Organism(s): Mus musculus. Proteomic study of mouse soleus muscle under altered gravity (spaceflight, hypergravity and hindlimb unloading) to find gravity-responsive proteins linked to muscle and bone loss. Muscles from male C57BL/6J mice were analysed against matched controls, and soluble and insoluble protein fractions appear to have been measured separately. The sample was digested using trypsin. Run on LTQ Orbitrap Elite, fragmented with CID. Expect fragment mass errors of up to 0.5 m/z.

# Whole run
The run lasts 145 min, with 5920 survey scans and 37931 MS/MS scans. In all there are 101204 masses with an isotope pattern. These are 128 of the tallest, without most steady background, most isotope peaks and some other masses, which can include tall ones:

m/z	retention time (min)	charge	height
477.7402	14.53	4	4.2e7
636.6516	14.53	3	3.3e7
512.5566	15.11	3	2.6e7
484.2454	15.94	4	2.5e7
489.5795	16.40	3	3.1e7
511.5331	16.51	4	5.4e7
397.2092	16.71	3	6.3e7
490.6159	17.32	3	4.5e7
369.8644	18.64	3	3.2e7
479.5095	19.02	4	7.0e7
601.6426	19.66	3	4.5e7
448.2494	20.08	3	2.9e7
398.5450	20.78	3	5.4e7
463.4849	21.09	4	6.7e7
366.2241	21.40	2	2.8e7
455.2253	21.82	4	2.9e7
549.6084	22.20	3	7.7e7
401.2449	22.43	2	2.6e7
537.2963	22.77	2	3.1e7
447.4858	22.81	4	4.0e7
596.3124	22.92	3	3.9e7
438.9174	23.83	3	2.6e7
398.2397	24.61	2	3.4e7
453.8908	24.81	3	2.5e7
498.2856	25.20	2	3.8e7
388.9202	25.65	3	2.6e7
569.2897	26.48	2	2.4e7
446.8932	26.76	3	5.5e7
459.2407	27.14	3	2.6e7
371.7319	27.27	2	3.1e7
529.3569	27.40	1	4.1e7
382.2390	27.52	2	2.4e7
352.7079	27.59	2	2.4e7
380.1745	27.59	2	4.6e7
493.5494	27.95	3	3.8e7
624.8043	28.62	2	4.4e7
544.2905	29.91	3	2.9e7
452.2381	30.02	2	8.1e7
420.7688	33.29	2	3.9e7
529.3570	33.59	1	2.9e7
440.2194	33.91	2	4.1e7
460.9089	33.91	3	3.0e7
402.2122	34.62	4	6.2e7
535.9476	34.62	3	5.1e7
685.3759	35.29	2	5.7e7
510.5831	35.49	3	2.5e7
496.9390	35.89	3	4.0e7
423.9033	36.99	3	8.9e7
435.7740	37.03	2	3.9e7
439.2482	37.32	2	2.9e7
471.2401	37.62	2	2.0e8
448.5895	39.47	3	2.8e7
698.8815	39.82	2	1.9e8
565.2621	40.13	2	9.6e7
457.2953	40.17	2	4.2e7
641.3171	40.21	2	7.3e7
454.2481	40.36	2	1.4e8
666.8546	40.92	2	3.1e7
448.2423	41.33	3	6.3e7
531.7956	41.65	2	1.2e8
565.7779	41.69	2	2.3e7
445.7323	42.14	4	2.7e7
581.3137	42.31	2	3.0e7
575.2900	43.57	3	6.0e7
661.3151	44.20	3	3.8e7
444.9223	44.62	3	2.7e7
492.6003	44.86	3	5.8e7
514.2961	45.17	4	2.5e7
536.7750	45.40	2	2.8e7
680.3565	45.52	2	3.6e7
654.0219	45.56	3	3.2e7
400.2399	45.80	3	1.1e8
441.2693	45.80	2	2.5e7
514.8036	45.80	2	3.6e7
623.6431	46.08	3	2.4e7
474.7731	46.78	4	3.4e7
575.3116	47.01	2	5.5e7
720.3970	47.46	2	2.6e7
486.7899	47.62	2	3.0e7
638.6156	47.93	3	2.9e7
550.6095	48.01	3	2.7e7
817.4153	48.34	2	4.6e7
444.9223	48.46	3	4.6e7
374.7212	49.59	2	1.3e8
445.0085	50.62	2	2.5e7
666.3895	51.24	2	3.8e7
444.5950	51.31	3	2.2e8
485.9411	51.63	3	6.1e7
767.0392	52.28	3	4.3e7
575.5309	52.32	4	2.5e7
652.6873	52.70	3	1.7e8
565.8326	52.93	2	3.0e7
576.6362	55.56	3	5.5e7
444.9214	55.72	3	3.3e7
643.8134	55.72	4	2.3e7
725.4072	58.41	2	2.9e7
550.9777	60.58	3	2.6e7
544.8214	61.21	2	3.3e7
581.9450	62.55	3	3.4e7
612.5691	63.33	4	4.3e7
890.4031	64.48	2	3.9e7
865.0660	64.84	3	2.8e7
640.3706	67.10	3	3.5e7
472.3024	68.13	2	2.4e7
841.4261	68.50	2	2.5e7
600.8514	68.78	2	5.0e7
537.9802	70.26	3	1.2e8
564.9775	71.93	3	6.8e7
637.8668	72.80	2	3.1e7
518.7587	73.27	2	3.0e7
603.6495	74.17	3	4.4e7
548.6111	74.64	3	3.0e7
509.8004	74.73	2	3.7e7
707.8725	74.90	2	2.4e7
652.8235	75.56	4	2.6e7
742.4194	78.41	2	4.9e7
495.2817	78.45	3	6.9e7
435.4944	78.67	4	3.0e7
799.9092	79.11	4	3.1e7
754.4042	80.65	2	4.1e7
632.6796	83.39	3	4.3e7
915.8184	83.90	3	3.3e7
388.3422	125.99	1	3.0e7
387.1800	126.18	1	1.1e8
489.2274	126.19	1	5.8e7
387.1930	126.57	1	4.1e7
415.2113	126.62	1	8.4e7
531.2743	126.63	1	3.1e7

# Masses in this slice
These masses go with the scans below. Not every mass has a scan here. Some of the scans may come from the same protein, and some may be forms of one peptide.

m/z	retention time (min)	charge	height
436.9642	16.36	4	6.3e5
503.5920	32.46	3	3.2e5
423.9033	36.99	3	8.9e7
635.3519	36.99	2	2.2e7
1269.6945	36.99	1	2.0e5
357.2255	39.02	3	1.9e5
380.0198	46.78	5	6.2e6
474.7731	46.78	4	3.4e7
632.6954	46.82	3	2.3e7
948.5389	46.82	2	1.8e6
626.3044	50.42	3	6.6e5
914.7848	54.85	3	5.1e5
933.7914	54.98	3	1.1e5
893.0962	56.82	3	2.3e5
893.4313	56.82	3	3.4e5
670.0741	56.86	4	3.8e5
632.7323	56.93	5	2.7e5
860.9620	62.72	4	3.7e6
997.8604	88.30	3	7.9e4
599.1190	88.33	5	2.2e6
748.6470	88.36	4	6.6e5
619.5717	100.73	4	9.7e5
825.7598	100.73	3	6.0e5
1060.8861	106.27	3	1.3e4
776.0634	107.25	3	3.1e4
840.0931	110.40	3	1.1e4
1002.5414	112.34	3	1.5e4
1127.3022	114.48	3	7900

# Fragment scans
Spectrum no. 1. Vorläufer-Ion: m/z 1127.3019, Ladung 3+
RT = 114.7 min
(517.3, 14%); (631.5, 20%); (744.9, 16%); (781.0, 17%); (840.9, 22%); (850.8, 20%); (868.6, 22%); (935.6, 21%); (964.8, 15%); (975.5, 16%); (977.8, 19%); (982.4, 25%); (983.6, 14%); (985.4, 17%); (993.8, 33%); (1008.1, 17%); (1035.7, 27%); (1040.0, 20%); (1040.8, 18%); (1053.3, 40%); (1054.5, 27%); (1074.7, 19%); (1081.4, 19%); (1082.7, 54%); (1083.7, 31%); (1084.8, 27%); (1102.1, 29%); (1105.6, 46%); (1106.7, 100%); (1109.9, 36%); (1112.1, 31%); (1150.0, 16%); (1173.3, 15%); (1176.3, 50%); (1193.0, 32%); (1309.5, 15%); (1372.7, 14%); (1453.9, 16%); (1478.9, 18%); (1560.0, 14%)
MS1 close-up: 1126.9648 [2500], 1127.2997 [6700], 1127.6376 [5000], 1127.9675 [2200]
Proposed peptides:
1. QVIQQNPALLPALLQQLGQENPQLLQQISR picked at isotope +1 [0.40]
2. QVIQQN(deam)PALLPALLQQLGQENPQLLQQISR [0.05]
3. other [0.55]
From: UV excision repair protein RAD23 homolog A (Rad23a, P54726), if the peptide is right
Labelled peaks (first sequence): 631.5 (y5), 975.5 (b9-17), 985.4 (y8), 1082.7 (y9), 1083.7 (y9 13C), 1105.6 (b10), 1309.5 (b24-18^2), 1453.9 (y12)

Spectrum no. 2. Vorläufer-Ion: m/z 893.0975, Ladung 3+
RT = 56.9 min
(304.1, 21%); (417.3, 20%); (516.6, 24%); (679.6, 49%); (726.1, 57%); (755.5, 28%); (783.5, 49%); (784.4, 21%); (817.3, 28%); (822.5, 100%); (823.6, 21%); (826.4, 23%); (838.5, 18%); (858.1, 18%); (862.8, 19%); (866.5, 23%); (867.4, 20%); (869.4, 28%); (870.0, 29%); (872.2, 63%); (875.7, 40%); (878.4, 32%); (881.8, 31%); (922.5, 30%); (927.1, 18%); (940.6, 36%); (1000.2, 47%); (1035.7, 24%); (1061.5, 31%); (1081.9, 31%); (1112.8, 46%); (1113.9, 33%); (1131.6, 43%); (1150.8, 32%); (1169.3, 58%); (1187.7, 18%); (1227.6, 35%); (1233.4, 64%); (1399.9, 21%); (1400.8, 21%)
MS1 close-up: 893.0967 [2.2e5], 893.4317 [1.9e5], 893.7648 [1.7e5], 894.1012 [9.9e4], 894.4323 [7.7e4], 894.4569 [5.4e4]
Proposed peptides:
1. IVKTDEHVIDQGDDGDNFYVIER [0.99]
From: cAMP-dependent protein kinase type II-alpha regulatory subunit (Prkar2a, P12367)
Labelled peaks: 304.1 (y2), 417.3 (y3), 516.6 (y4), 679.6 (y5), 726.1 (b13^2), 755.5 (y13-18^2), 783.5 (b14^2), 826.4 (y6), 869.4 (b16^2 or y15-18^2), 878.4 (y15^2), 922.5 (b8), 940.6 (y7), 1000.2 (b18^2), 1035.7 (b9), 1081.9 (b19^2), 1112.8 (y9), 1113.9 (y9 13C), 1150.8 (b10), 1169.3 (y20^2), 1187.7 (b21^2), 1227.6 (y10), 1233.4 (y21^2), 1399.9 (y12), 1400.8 (y12 13C)

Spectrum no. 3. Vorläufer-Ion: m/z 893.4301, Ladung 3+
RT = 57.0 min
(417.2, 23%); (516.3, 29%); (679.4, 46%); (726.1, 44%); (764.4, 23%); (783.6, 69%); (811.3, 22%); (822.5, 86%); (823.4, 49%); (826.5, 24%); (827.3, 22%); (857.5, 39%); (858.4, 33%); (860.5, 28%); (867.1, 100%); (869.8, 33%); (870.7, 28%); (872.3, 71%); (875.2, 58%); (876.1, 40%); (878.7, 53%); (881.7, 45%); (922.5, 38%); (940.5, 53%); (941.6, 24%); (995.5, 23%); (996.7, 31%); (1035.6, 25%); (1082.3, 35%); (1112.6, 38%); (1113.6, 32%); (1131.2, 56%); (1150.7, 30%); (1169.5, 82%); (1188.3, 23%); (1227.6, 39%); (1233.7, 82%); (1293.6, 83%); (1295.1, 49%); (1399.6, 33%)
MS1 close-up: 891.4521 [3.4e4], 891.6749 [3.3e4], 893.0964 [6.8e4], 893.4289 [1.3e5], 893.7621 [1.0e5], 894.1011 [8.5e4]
Proposed peptides:
1. IVKTDEHVIDQGDDGDNFYVIER picked at isotope +1 [0.50]
2. IVKTDEHVIDQ(deam)GDDGDNFYVIER [0.35]
3. other [0.15]
From: cAMP-dependent protein kinase type II-alpha regulatory subunit (Prkar2a, P12367)
Labelled peaks (first sequence): 417.2 (y3), 516.3 (y4), 679.4 (y5), 726.1 (b13^2), 764.4 (y13^2), 783.6 (b14^2), 826.5 (y6), 860.5 (b16-18^2), 878.7 (y15^2), 922.5 (b8), 940.5 (y7), 941.6 (y7 13C), 996.7 (y17^2), 1035.6 (b9), 1112.6 (y9), 1113.6 (y9 13C), 1131.2 (b20^2), 1150.7 (b10), 1169.5 (y20^2), 1227.6 (y10), 1399.6 (y12)

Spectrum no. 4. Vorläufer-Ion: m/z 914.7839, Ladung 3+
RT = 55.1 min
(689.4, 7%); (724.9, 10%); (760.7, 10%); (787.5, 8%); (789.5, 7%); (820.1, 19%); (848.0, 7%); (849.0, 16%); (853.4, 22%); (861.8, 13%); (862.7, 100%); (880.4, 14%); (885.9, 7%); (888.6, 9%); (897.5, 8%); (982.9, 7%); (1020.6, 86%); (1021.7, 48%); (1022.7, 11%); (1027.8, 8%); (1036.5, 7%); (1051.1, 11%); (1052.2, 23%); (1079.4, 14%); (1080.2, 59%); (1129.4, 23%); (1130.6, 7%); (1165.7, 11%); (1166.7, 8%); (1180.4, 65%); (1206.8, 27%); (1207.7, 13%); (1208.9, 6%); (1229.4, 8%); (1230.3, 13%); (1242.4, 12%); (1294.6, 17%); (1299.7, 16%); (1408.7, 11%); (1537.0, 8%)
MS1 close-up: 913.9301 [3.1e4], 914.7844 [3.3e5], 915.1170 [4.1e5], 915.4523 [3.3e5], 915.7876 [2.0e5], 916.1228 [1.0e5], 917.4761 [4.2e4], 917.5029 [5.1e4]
Proposed peptides:
1. GVEVTVGHEQEEGGKWPYAGTAEAIK [0.99]
From: Glutamine amidotransferase-like class 1 domain-containing protein 3, mitochondrial (Gatd3, Q9D172)
Labelled peaks: 689.4 (y7), 724.9 (y14^2), 760.7 (y8 or b15-17^2), 789.5 (y15^2), 820.1 (y23^3), 861.8 (b16^2), 1020.6 (y10), 1021.7 (y10 13C), 1027.8 (b19^2), 1036.5 (b10), 1051.1 (y19^2), 1079.4 (y20^2), 1129.4 (y21^2), 1165.7 (b11), 1166.7 (b11 13C), 1206.8 (b23^2 or y11), 1229.4 (y23^2), 1242.4 (b24^2), 1294.6 (b12), 1408.7 (b14), 1537.0 (b15)

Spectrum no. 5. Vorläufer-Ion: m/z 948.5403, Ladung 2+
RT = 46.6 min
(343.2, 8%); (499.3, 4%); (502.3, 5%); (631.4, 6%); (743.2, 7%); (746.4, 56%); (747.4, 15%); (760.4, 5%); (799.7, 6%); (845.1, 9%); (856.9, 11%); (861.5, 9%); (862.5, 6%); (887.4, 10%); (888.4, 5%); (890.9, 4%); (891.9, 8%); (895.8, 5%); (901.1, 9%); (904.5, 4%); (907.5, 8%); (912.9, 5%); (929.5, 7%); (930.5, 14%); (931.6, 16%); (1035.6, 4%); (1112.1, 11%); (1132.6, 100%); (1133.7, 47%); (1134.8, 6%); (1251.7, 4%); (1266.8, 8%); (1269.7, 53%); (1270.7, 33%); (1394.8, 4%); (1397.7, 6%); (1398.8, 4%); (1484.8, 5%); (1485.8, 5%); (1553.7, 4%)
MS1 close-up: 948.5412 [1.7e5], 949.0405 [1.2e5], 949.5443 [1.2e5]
Proposed peptides:
1. LANLSKHPKFEEILTR [0.99]
From: Creatine kinase M-type (Ckm, P07310)
Labelled peaks: 499.3 (b5), 502.3 (y4), 631.4 (y5), 746.4 (b7-18), 760.4 (y6), 799.7 (y13^2), 856.9 (y14^2), 861.5 (b8), 862.5 (b8 13C), 891.9 (y15^2), 907.5 (y7), 1035.6 (y8), 1132.6 (y9), 1133.7 (y9 13C), 1251.7 (y10-18), 1269.7 (y10), 1270.7 (y10 13C), 1394.8 (b12), 1397.7 (y11), 1398.8 (y11 13C), 1484.8 (y12), 1485.8 (y12 13C)

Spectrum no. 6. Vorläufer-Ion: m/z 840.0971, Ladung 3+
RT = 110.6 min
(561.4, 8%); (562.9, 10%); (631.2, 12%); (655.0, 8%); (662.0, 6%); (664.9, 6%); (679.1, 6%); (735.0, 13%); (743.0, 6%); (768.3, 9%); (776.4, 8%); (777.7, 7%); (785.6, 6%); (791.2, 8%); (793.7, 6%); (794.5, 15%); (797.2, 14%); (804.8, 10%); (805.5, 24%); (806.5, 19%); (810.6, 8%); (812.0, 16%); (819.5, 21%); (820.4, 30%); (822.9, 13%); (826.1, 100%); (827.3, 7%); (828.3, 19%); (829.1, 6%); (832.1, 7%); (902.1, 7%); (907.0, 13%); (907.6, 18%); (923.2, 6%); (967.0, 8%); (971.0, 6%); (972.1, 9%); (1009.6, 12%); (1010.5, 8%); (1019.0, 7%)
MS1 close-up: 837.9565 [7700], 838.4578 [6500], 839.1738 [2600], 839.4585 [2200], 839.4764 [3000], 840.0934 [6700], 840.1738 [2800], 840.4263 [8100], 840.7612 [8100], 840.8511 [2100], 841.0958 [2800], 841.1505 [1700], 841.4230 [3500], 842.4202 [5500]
Proposed peptides:
1. (carb)-SGENFKLLYDLADQLHAAVGASR [0.35]
2. other [0.65]
From: Electron transfer flavoprotein subunit alpha, mitochondrial (Etfa, Q99LC5), if the peptide is right
Labelled peaks: 562.9 (y11^2), 631.2 (y7), 655.0 (y13^2), 735.0 (y20^3), 768.3 (y8), 810.6 (b14-18^2), 819.5 (b14^2 or b7), 907.0 (y17^2), 1009.6 (y10), 1010.5 (y10 13C)

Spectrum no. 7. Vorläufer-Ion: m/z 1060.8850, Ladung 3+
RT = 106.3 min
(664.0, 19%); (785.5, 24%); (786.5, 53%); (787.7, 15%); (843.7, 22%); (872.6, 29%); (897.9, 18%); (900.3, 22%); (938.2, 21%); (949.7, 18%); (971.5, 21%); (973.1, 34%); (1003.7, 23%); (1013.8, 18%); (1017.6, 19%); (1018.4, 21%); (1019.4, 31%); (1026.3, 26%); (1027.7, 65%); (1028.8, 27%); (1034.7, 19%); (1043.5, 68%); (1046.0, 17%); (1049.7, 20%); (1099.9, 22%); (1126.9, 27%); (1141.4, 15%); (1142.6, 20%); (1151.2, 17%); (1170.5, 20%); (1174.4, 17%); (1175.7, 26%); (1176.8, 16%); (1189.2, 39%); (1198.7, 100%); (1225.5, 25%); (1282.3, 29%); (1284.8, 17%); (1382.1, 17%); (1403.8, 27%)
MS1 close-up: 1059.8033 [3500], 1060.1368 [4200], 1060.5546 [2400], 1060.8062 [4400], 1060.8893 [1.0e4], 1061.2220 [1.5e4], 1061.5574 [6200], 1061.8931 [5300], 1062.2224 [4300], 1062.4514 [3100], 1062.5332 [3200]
Proposed peptides:
1. VFQDKDAMLN(deam)AAFALAADISSKSPVAVQGSK [0.45]
2. VFQDKDAMLNAAFALAADISSKSPVAVQGSK picked at isotope +1 [0.10]
3. VFQDKDAMLNAAFALAADISSKSPVAVQ(deam)GSK [0.05]
4. other [0.40]
From: Delta(3,5)-Delta(2,4)-dienoyl-CoA isomerase, mitochondrial (Ech1, O35459), if the peptide is right
Labelled peaks (first sequence): 785.5 (y8), 786.5 (b7-18), 872.6 (y9), 1174.4 (y12), 1189.2 (y24^2), 1198.7 (b23^2), 1282.3 (y26^2), 1382.1 (b27^2), 1403.8 (y28^2)

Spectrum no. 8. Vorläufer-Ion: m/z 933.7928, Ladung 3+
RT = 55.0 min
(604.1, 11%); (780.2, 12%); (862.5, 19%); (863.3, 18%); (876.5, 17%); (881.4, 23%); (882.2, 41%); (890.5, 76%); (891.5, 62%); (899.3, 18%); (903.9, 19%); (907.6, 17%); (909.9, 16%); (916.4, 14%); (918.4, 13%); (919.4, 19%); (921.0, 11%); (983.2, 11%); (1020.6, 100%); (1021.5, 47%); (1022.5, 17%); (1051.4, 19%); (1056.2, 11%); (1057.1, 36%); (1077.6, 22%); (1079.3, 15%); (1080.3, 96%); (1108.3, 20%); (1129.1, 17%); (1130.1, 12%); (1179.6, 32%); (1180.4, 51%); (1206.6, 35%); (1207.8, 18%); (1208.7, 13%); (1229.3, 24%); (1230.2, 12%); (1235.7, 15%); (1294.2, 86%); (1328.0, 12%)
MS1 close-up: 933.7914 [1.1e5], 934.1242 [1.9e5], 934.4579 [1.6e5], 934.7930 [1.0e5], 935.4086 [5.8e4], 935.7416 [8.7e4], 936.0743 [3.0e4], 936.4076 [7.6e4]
Proposed peptides:
1. (cam)-GVEVTVGHEQEEGGKWPYAGTAEAIK [0.25]
2. GVE(cam)VTVGHEQEEGGKWPYAGTAEAIK [0.10]
3. other [0.65]
The peaks do not settle the modification site.
From: Glutamine amidotransferase-like class 1 domain-containing protein 3, mitochondrial (Gatd3, Q9D172), if the peptide is right
Labelled peaks (first sequence): 604.1 (y11^2), 881.4 (b16-18^2), 890.5 (b16^2), 918.4 (y17^2), 1020.6 (y10), 1021.5 (y10 13C), 1051.4 (y19^2), 1056.2 (b19^2), 1129.1 (y21^2), 1179.6 (y22^2), 1206.6 (y11), 1207.8 (y11 13C), 1229.3 (y23^2)

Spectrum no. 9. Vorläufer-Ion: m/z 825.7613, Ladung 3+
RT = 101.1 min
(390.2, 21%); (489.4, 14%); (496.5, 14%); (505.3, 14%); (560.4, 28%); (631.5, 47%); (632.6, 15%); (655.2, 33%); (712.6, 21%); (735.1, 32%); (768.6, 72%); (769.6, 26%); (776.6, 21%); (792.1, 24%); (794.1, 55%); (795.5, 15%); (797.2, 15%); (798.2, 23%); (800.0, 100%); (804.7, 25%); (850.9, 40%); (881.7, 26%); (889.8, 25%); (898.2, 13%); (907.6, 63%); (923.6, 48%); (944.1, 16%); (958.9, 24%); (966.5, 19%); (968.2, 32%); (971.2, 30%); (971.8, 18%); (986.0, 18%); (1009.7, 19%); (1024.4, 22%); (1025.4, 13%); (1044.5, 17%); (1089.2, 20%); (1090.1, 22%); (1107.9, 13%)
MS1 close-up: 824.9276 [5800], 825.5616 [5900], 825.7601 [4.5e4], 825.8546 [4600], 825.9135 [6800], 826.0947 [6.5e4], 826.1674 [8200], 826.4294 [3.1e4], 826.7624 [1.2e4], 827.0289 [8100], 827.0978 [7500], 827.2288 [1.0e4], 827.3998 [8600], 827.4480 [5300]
Proposed peptides:
1. SGENFKLLYDLADQLHAAVGASR [0.99]
From: Electron transfer flavoprotein subunit alpha, mitochondrial (Etfa, Q99LC5)
Labelled peaks: 390.2 (y4), 489.4 (y5), 560.4 (y6), 631.5 (y7), 632.6 (y7 13C), 655.2 (y13^2), 712.6 (y14^2), 735.1 (y20^3), 768.6 (y8), 769.6 (y8 13C), 776.6 (b7), 794.1 (y15^2), 797.2 (y22^3), 798.2 (b14^2), 881.7 (y9), 889.8 (b8), 898.2 (y17-18^2), 958.9 (b17^2), 971.2 (y18^2), 1009.7 (y10), 1044.5 (y19^2), 1107.9 (b21^2)

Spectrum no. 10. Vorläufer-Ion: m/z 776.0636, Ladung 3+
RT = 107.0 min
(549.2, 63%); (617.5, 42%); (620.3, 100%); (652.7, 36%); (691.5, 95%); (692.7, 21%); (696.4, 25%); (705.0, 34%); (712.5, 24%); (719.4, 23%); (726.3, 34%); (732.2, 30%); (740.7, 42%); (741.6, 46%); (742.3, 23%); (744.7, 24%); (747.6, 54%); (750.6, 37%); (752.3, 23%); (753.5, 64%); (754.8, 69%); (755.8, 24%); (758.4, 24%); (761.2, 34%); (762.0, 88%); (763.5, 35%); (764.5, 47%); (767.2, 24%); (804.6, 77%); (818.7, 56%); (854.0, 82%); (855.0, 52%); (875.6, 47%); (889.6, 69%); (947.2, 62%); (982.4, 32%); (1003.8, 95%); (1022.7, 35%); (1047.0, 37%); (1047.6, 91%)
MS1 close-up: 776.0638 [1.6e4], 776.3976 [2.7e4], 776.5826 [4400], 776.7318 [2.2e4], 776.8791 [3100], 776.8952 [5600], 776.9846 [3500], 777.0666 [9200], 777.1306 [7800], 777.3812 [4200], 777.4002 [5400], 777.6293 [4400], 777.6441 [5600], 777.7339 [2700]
Proposed peptides:
1. VFQDKDAMLNAAFALAADISSK [0.99]
From: Delta(3,5)-Delta(2,4)-dienoyl-CoA isomerase, mitochondrial (Ech1, O35459)
Labelled peaks: 549.2 (y5), 617.5 (b11^2), 620.3 (y6), 691.5 (y7), 692.7 (y7 13C), 696.4 (y14^2), 726.3 (b13^2), 762.0 (y15^2 or b14^2), 804.6 (y8), 818.7 (b15^2), 854.0 (b16^2), 875.6 (y9), 889.6 (b17^2), 947.2 (b18^2), 1003.8 (b19^2), 1022.7 (y10), 1047.0 (b20^2)

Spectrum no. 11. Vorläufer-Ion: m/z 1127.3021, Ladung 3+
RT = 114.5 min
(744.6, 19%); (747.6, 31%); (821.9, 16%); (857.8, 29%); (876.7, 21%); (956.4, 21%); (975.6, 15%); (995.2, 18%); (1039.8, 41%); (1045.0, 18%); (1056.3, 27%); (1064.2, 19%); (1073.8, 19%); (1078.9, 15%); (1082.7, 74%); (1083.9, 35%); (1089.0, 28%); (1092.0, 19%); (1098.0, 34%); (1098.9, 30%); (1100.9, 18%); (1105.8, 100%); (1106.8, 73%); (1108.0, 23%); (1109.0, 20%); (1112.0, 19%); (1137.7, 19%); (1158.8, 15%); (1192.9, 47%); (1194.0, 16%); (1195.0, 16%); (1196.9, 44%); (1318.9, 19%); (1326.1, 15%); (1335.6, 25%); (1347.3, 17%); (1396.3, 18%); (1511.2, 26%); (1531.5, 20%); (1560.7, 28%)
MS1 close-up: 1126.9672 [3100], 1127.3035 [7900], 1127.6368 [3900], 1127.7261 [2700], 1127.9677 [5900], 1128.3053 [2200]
Proposed peptides:
1. QVIQQNPALLPALLQQLGQENPQLLQQISR picked at isotope +1 [0.85]
2. other [0.15]
From: UV excision repair protein RAD23 homolog A (Rad23a, P54726)
Labelled peaks: 744.6 (y6), 857.8 (y7), 876.7 (y15^2), 1082.7 (y9), 1105.8 (b10), 1106.8 (b10 13C), 1137.7 (y20^2), 1196.9 (y10), 1326.1 (y11 or y24-18^2), 1511.2 (y27-18^2 or y13)

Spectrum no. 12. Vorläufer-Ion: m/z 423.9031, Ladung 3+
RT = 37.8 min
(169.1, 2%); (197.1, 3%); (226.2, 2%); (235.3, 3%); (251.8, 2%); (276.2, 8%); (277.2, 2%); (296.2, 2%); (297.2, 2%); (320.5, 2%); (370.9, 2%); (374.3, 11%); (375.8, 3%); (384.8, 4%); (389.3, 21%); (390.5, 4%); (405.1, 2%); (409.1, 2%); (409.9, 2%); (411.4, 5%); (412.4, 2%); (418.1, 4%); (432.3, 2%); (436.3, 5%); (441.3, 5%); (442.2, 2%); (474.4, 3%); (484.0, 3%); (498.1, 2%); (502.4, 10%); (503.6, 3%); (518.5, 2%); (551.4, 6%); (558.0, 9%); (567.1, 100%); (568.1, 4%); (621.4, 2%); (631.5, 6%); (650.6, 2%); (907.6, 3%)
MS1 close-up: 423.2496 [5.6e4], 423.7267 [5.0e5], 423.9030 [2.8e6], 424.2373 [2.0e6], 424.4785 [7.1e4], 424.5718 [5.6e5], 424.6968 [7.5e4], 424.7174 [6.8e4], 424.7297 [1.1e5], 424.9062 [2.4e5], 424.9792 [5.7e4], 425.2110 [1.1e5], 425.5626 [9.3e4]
Relative to scan 5, this peptide measures about 626.38 Da lighter. Recurring here: scan 5's y4, y5 and y7. Shifted by that mass: scan 5's b8 to 235.3 (b2 here).
Proposed peptides:
1. HPKFEEILTR [0.99]
From: Creatine kinase M-type (Ckm, P07310)
Labelled peaks: 235.3 (b2), 276.2 (y2), 320.5 (b5^2), 375.8 (b6-18^2), 384.8 (b6^2), 389.3 (y3), 390.5 (y3 13C), 441.3 (b7^2), 502.4 (y4), 558.0 (y9-18^2), 567.1 (y9^2), 621.4 (b5-18), 631.5 (y5), 907.6 (y7)

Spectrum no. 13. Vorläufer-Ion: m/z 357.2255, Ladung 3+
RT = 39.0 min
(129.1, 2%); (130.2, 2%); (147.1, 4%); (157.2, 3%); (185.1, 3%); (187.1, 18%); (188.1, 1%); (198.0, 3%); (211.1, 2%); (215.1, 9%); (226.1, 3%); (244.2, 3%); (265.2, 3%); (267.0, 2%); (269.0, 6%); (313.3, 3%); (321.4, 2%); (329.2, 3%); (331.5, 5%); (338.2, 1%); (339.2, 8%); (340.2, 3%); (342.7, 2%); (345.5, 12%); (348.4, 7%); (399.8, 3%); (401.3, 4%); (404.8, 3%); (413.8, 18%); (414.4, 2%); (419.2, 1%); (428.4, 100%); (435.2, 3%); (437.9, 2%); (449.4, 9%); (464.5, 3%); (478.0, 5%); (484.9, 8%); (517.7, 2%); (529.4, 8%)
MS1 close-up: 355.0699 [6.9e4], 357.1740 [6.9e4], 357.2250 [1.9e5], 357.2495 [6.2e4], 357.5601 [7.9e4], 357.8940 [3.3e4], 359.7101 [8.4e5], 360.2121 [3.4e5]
Proposed peptides:
1. TIQAVLTVPK [0.70]
2. other [0.30]
From: Pigment epithelium-derived factor (Serpinf1, P97298), if the peptide is right
Labelled peaks: 147.1 (y1), 187.1 (a2), 215.1 (b2), 244.2 (y2), 413.8 (b8^2), 428.4 (y8^2), 484.9 (y9^2)

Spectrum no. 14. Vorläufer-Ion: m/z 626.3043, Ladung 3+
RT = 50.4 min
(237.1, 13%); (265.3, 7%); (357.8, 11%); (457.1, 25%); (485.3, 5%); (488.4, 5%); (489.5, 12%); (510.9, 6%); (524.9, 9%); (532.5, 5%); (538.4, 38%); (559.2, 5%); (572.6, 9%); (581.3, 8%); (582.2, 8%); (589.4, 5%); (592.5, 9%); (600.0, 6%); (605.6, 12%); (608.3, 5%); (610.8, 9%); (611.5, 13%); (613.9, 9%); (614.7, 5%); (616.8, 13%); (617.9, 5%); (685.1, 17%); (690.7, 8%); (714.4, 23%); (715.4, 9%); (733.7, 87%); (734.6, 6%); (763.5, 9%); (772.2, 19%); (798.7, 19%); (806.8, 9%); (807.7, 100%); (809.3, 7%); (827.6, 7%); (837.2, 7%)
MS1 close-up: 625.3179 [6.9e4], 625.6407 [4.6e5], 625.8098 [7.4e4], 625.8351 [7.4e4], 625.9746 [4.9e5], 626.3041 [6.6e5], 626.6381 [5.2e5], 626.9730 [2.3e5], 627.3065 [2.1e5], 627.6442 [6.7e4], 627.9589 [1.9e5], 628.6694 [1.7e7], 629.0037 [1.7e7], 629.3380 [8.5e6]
Proposed peptides:
1. TYFPHFDVSH(cam)GSAQVK [0.25]
2. TYFPH(cam)FDVSHGSAQVK [0.05]
3. other [0.70]
The peaks do not settle the modification site.
From: Alpha globin 1 (Hba-a1, Q91VB8), if the peptide is right
Labelled peaks (first sequence): 237.1 (a2), 265.3 (b2), 457.1 (y12^3), 485.3 (y9^2), 489.5 (y13^3), 538.4 (y14^3), 589.4 (y6), 616.8 (y11^2), 685.1 (y12^2), 733.7 (y13^2), 806.8 (y14^2), 807.7 (b14-18^2 or b14-17^2)

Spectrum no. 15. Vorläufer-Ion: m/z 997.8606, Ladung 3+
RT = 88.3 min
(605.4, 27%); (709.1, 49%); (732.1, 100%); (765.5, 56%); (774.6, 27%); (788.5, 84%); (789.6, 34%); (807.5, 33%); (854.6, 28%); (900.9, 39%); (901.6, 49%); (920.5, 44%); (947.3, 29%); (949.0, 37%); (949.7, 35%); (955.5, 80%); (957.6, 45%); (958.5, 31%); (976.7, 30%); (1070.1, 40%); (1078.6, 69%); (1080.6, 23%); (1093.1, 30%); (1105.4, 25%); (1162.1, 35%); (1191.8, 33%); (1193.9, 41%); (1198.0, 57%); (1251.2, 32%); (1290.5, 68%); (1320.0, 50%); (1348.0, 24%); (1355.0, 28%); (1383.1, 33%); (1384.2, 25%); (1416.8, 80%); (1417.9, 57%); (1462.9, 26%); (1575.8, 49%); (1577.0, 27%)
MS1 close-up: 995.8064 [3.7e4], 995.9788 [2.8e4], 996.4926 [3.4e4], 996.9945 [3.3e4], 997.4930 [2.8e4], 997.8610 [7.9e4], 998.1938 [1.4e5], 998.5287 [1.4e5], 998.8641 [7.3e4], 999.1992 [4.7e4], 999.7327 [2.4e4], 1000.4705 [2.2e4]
Proposed peptides:
1. KVADALANAAGHLDDLPGALSALSDLHAHK [0.99]
From: Alpha globin 1 (Hba-a1, Q91VB8)
Labelled peaks: 605.4 (y5), 709.1 (y14^2), 732.1 (b15^2), 765.5 (y15^2), 788.5 (b16^2), 807.5 (y7), 854.6 (b9), 900.9 (b19^2), 920.5 (y8), 955.5 (y29^3), 957.6 (b20^2), 1078.6 (y10), 1093.1 (b23^2), 1105.4 (y22^2), 1162.1 (y23^2), 1191.8 (y11), 1198.0 (y24^2), 1355.0 (b28^2), 1383.1 (y28^2), 1416.8 (y14), 1417.9 (y14 13C), 1462.9 (b15), 1575.8 (b16), 1577.0 (b16 13C)

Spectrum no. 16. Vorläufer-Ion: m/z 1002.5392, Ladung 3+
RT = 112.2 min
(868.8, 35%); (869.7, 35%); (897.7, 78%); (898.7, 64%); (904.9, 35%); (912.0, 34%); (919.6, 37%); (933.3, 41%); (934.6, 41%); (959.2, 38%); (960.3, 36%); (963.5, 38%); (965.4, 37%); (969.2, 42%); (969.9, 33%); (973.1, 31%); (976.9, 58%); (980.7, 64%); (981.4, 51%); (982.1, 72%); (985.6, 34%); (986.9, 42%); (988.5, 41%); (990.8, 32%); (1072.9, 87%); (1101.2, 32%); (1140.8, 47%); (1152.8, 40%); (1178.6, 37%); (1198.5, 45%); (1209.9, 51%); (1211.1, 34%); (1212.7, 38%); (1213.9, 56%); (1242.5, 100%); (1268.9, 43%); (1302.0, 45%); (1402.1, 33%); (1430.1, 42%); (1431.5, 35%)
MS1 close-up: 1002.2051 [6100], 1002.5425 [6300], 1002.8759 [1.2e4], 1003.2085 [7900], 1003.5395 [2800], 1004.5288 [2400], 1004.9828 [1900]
Proposed peptides: not identified

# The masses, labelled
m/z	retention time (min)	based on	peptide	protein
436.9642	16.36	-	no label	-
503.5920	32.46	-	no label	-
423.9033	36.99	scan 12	HPKFEEILTR	Ckm
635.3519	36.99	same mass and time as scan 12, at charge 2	HPKFEEILTR	Ckm
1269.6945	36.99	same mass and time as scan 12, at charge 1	HPKFEEILTR	Ckm
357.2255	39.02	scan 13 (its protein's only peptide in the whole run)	TIQAVLTVPK (uncertain)	Serpinf1, if the peptide is right (rests on one peptide)
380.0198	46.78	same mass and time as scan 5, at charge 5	LANLSKHPKFEEILTR	Ckm
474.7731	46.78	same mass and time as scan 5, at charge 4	LANLSKHPKFEEILTR	Ckm
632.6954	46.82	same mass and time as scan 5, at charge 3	LANLSKHPKFEEILTR	Ckm
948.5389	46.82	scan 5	LANLSKHPKFEEILTR	Ckm
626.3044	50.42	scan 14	TYFPHFDVSH(cam)GSAQVK (only a guess)	Hba-a1, if the peptide is right
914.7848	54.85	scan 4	GVEVTVGHEQEEGGKWPYAGTAEAIK	Gatd3
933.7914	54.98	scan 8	(cam)-GVEVTVGHEQEEGGKWPYAGTAEAIK (only a guess)	Gatd3, if the peptide is right
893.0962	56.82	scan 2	IVKTDEHVIDQGDDGDNFYVIER	Prkar2a
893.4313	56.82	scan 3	IVKTDEHVIDQGDDGDNFYVIER picked at isotope +1 (modification uncertain)	Prkar2a
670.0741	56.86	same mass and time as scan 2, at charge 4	IVKTDEHVIDQGDDGDNFYVIER	Prkar2a
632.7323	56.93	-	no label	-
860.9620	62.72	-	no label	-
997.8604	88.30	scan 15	KVADALANAAGHLDDLPGALSALSDLHAHK	Hba-a1
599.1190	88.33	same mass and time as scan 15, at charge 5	KVADALANAAGHLDDLPGALSALSDLHAHK	Hba-a1
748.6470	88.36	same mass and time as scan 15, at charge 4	KVADALANAAGHLDDLPGALSALSDLHAHK	Hba-a1
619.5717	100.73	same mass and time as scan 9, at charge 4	SGENFKLLYDLADQLHAAVGASR	Etfa
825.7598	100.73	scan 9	SGENFKLLYDLADQLHAAVGASR	Etfa
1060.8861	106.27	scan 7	VFQDKDAMLN(deam)AAFALAADISSKSPVAVQGSK (only a guess)	Ech1, if the peptide is right
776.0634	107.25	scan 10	VFQDKDAMLNAAFALAADISSK	Ech1
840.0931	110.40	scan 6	(carb)-SGENFKLLYDLADQLHAAVGASR (only a guess)	Etfa, if the peptide is right
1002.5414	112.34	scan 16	no label	-
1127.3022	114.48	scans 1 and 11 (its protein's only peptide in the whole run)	QVIQQNPALLPALLQQLGQENPQLLQQISR picked at isotope +1	Rad23a (rests on one peptide)

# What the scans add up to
- Scans 5 and 12: 2 peptides of Creatine kinase M-type (Ckm, P07310). These scans cover residues 299-314 of its 381 residues.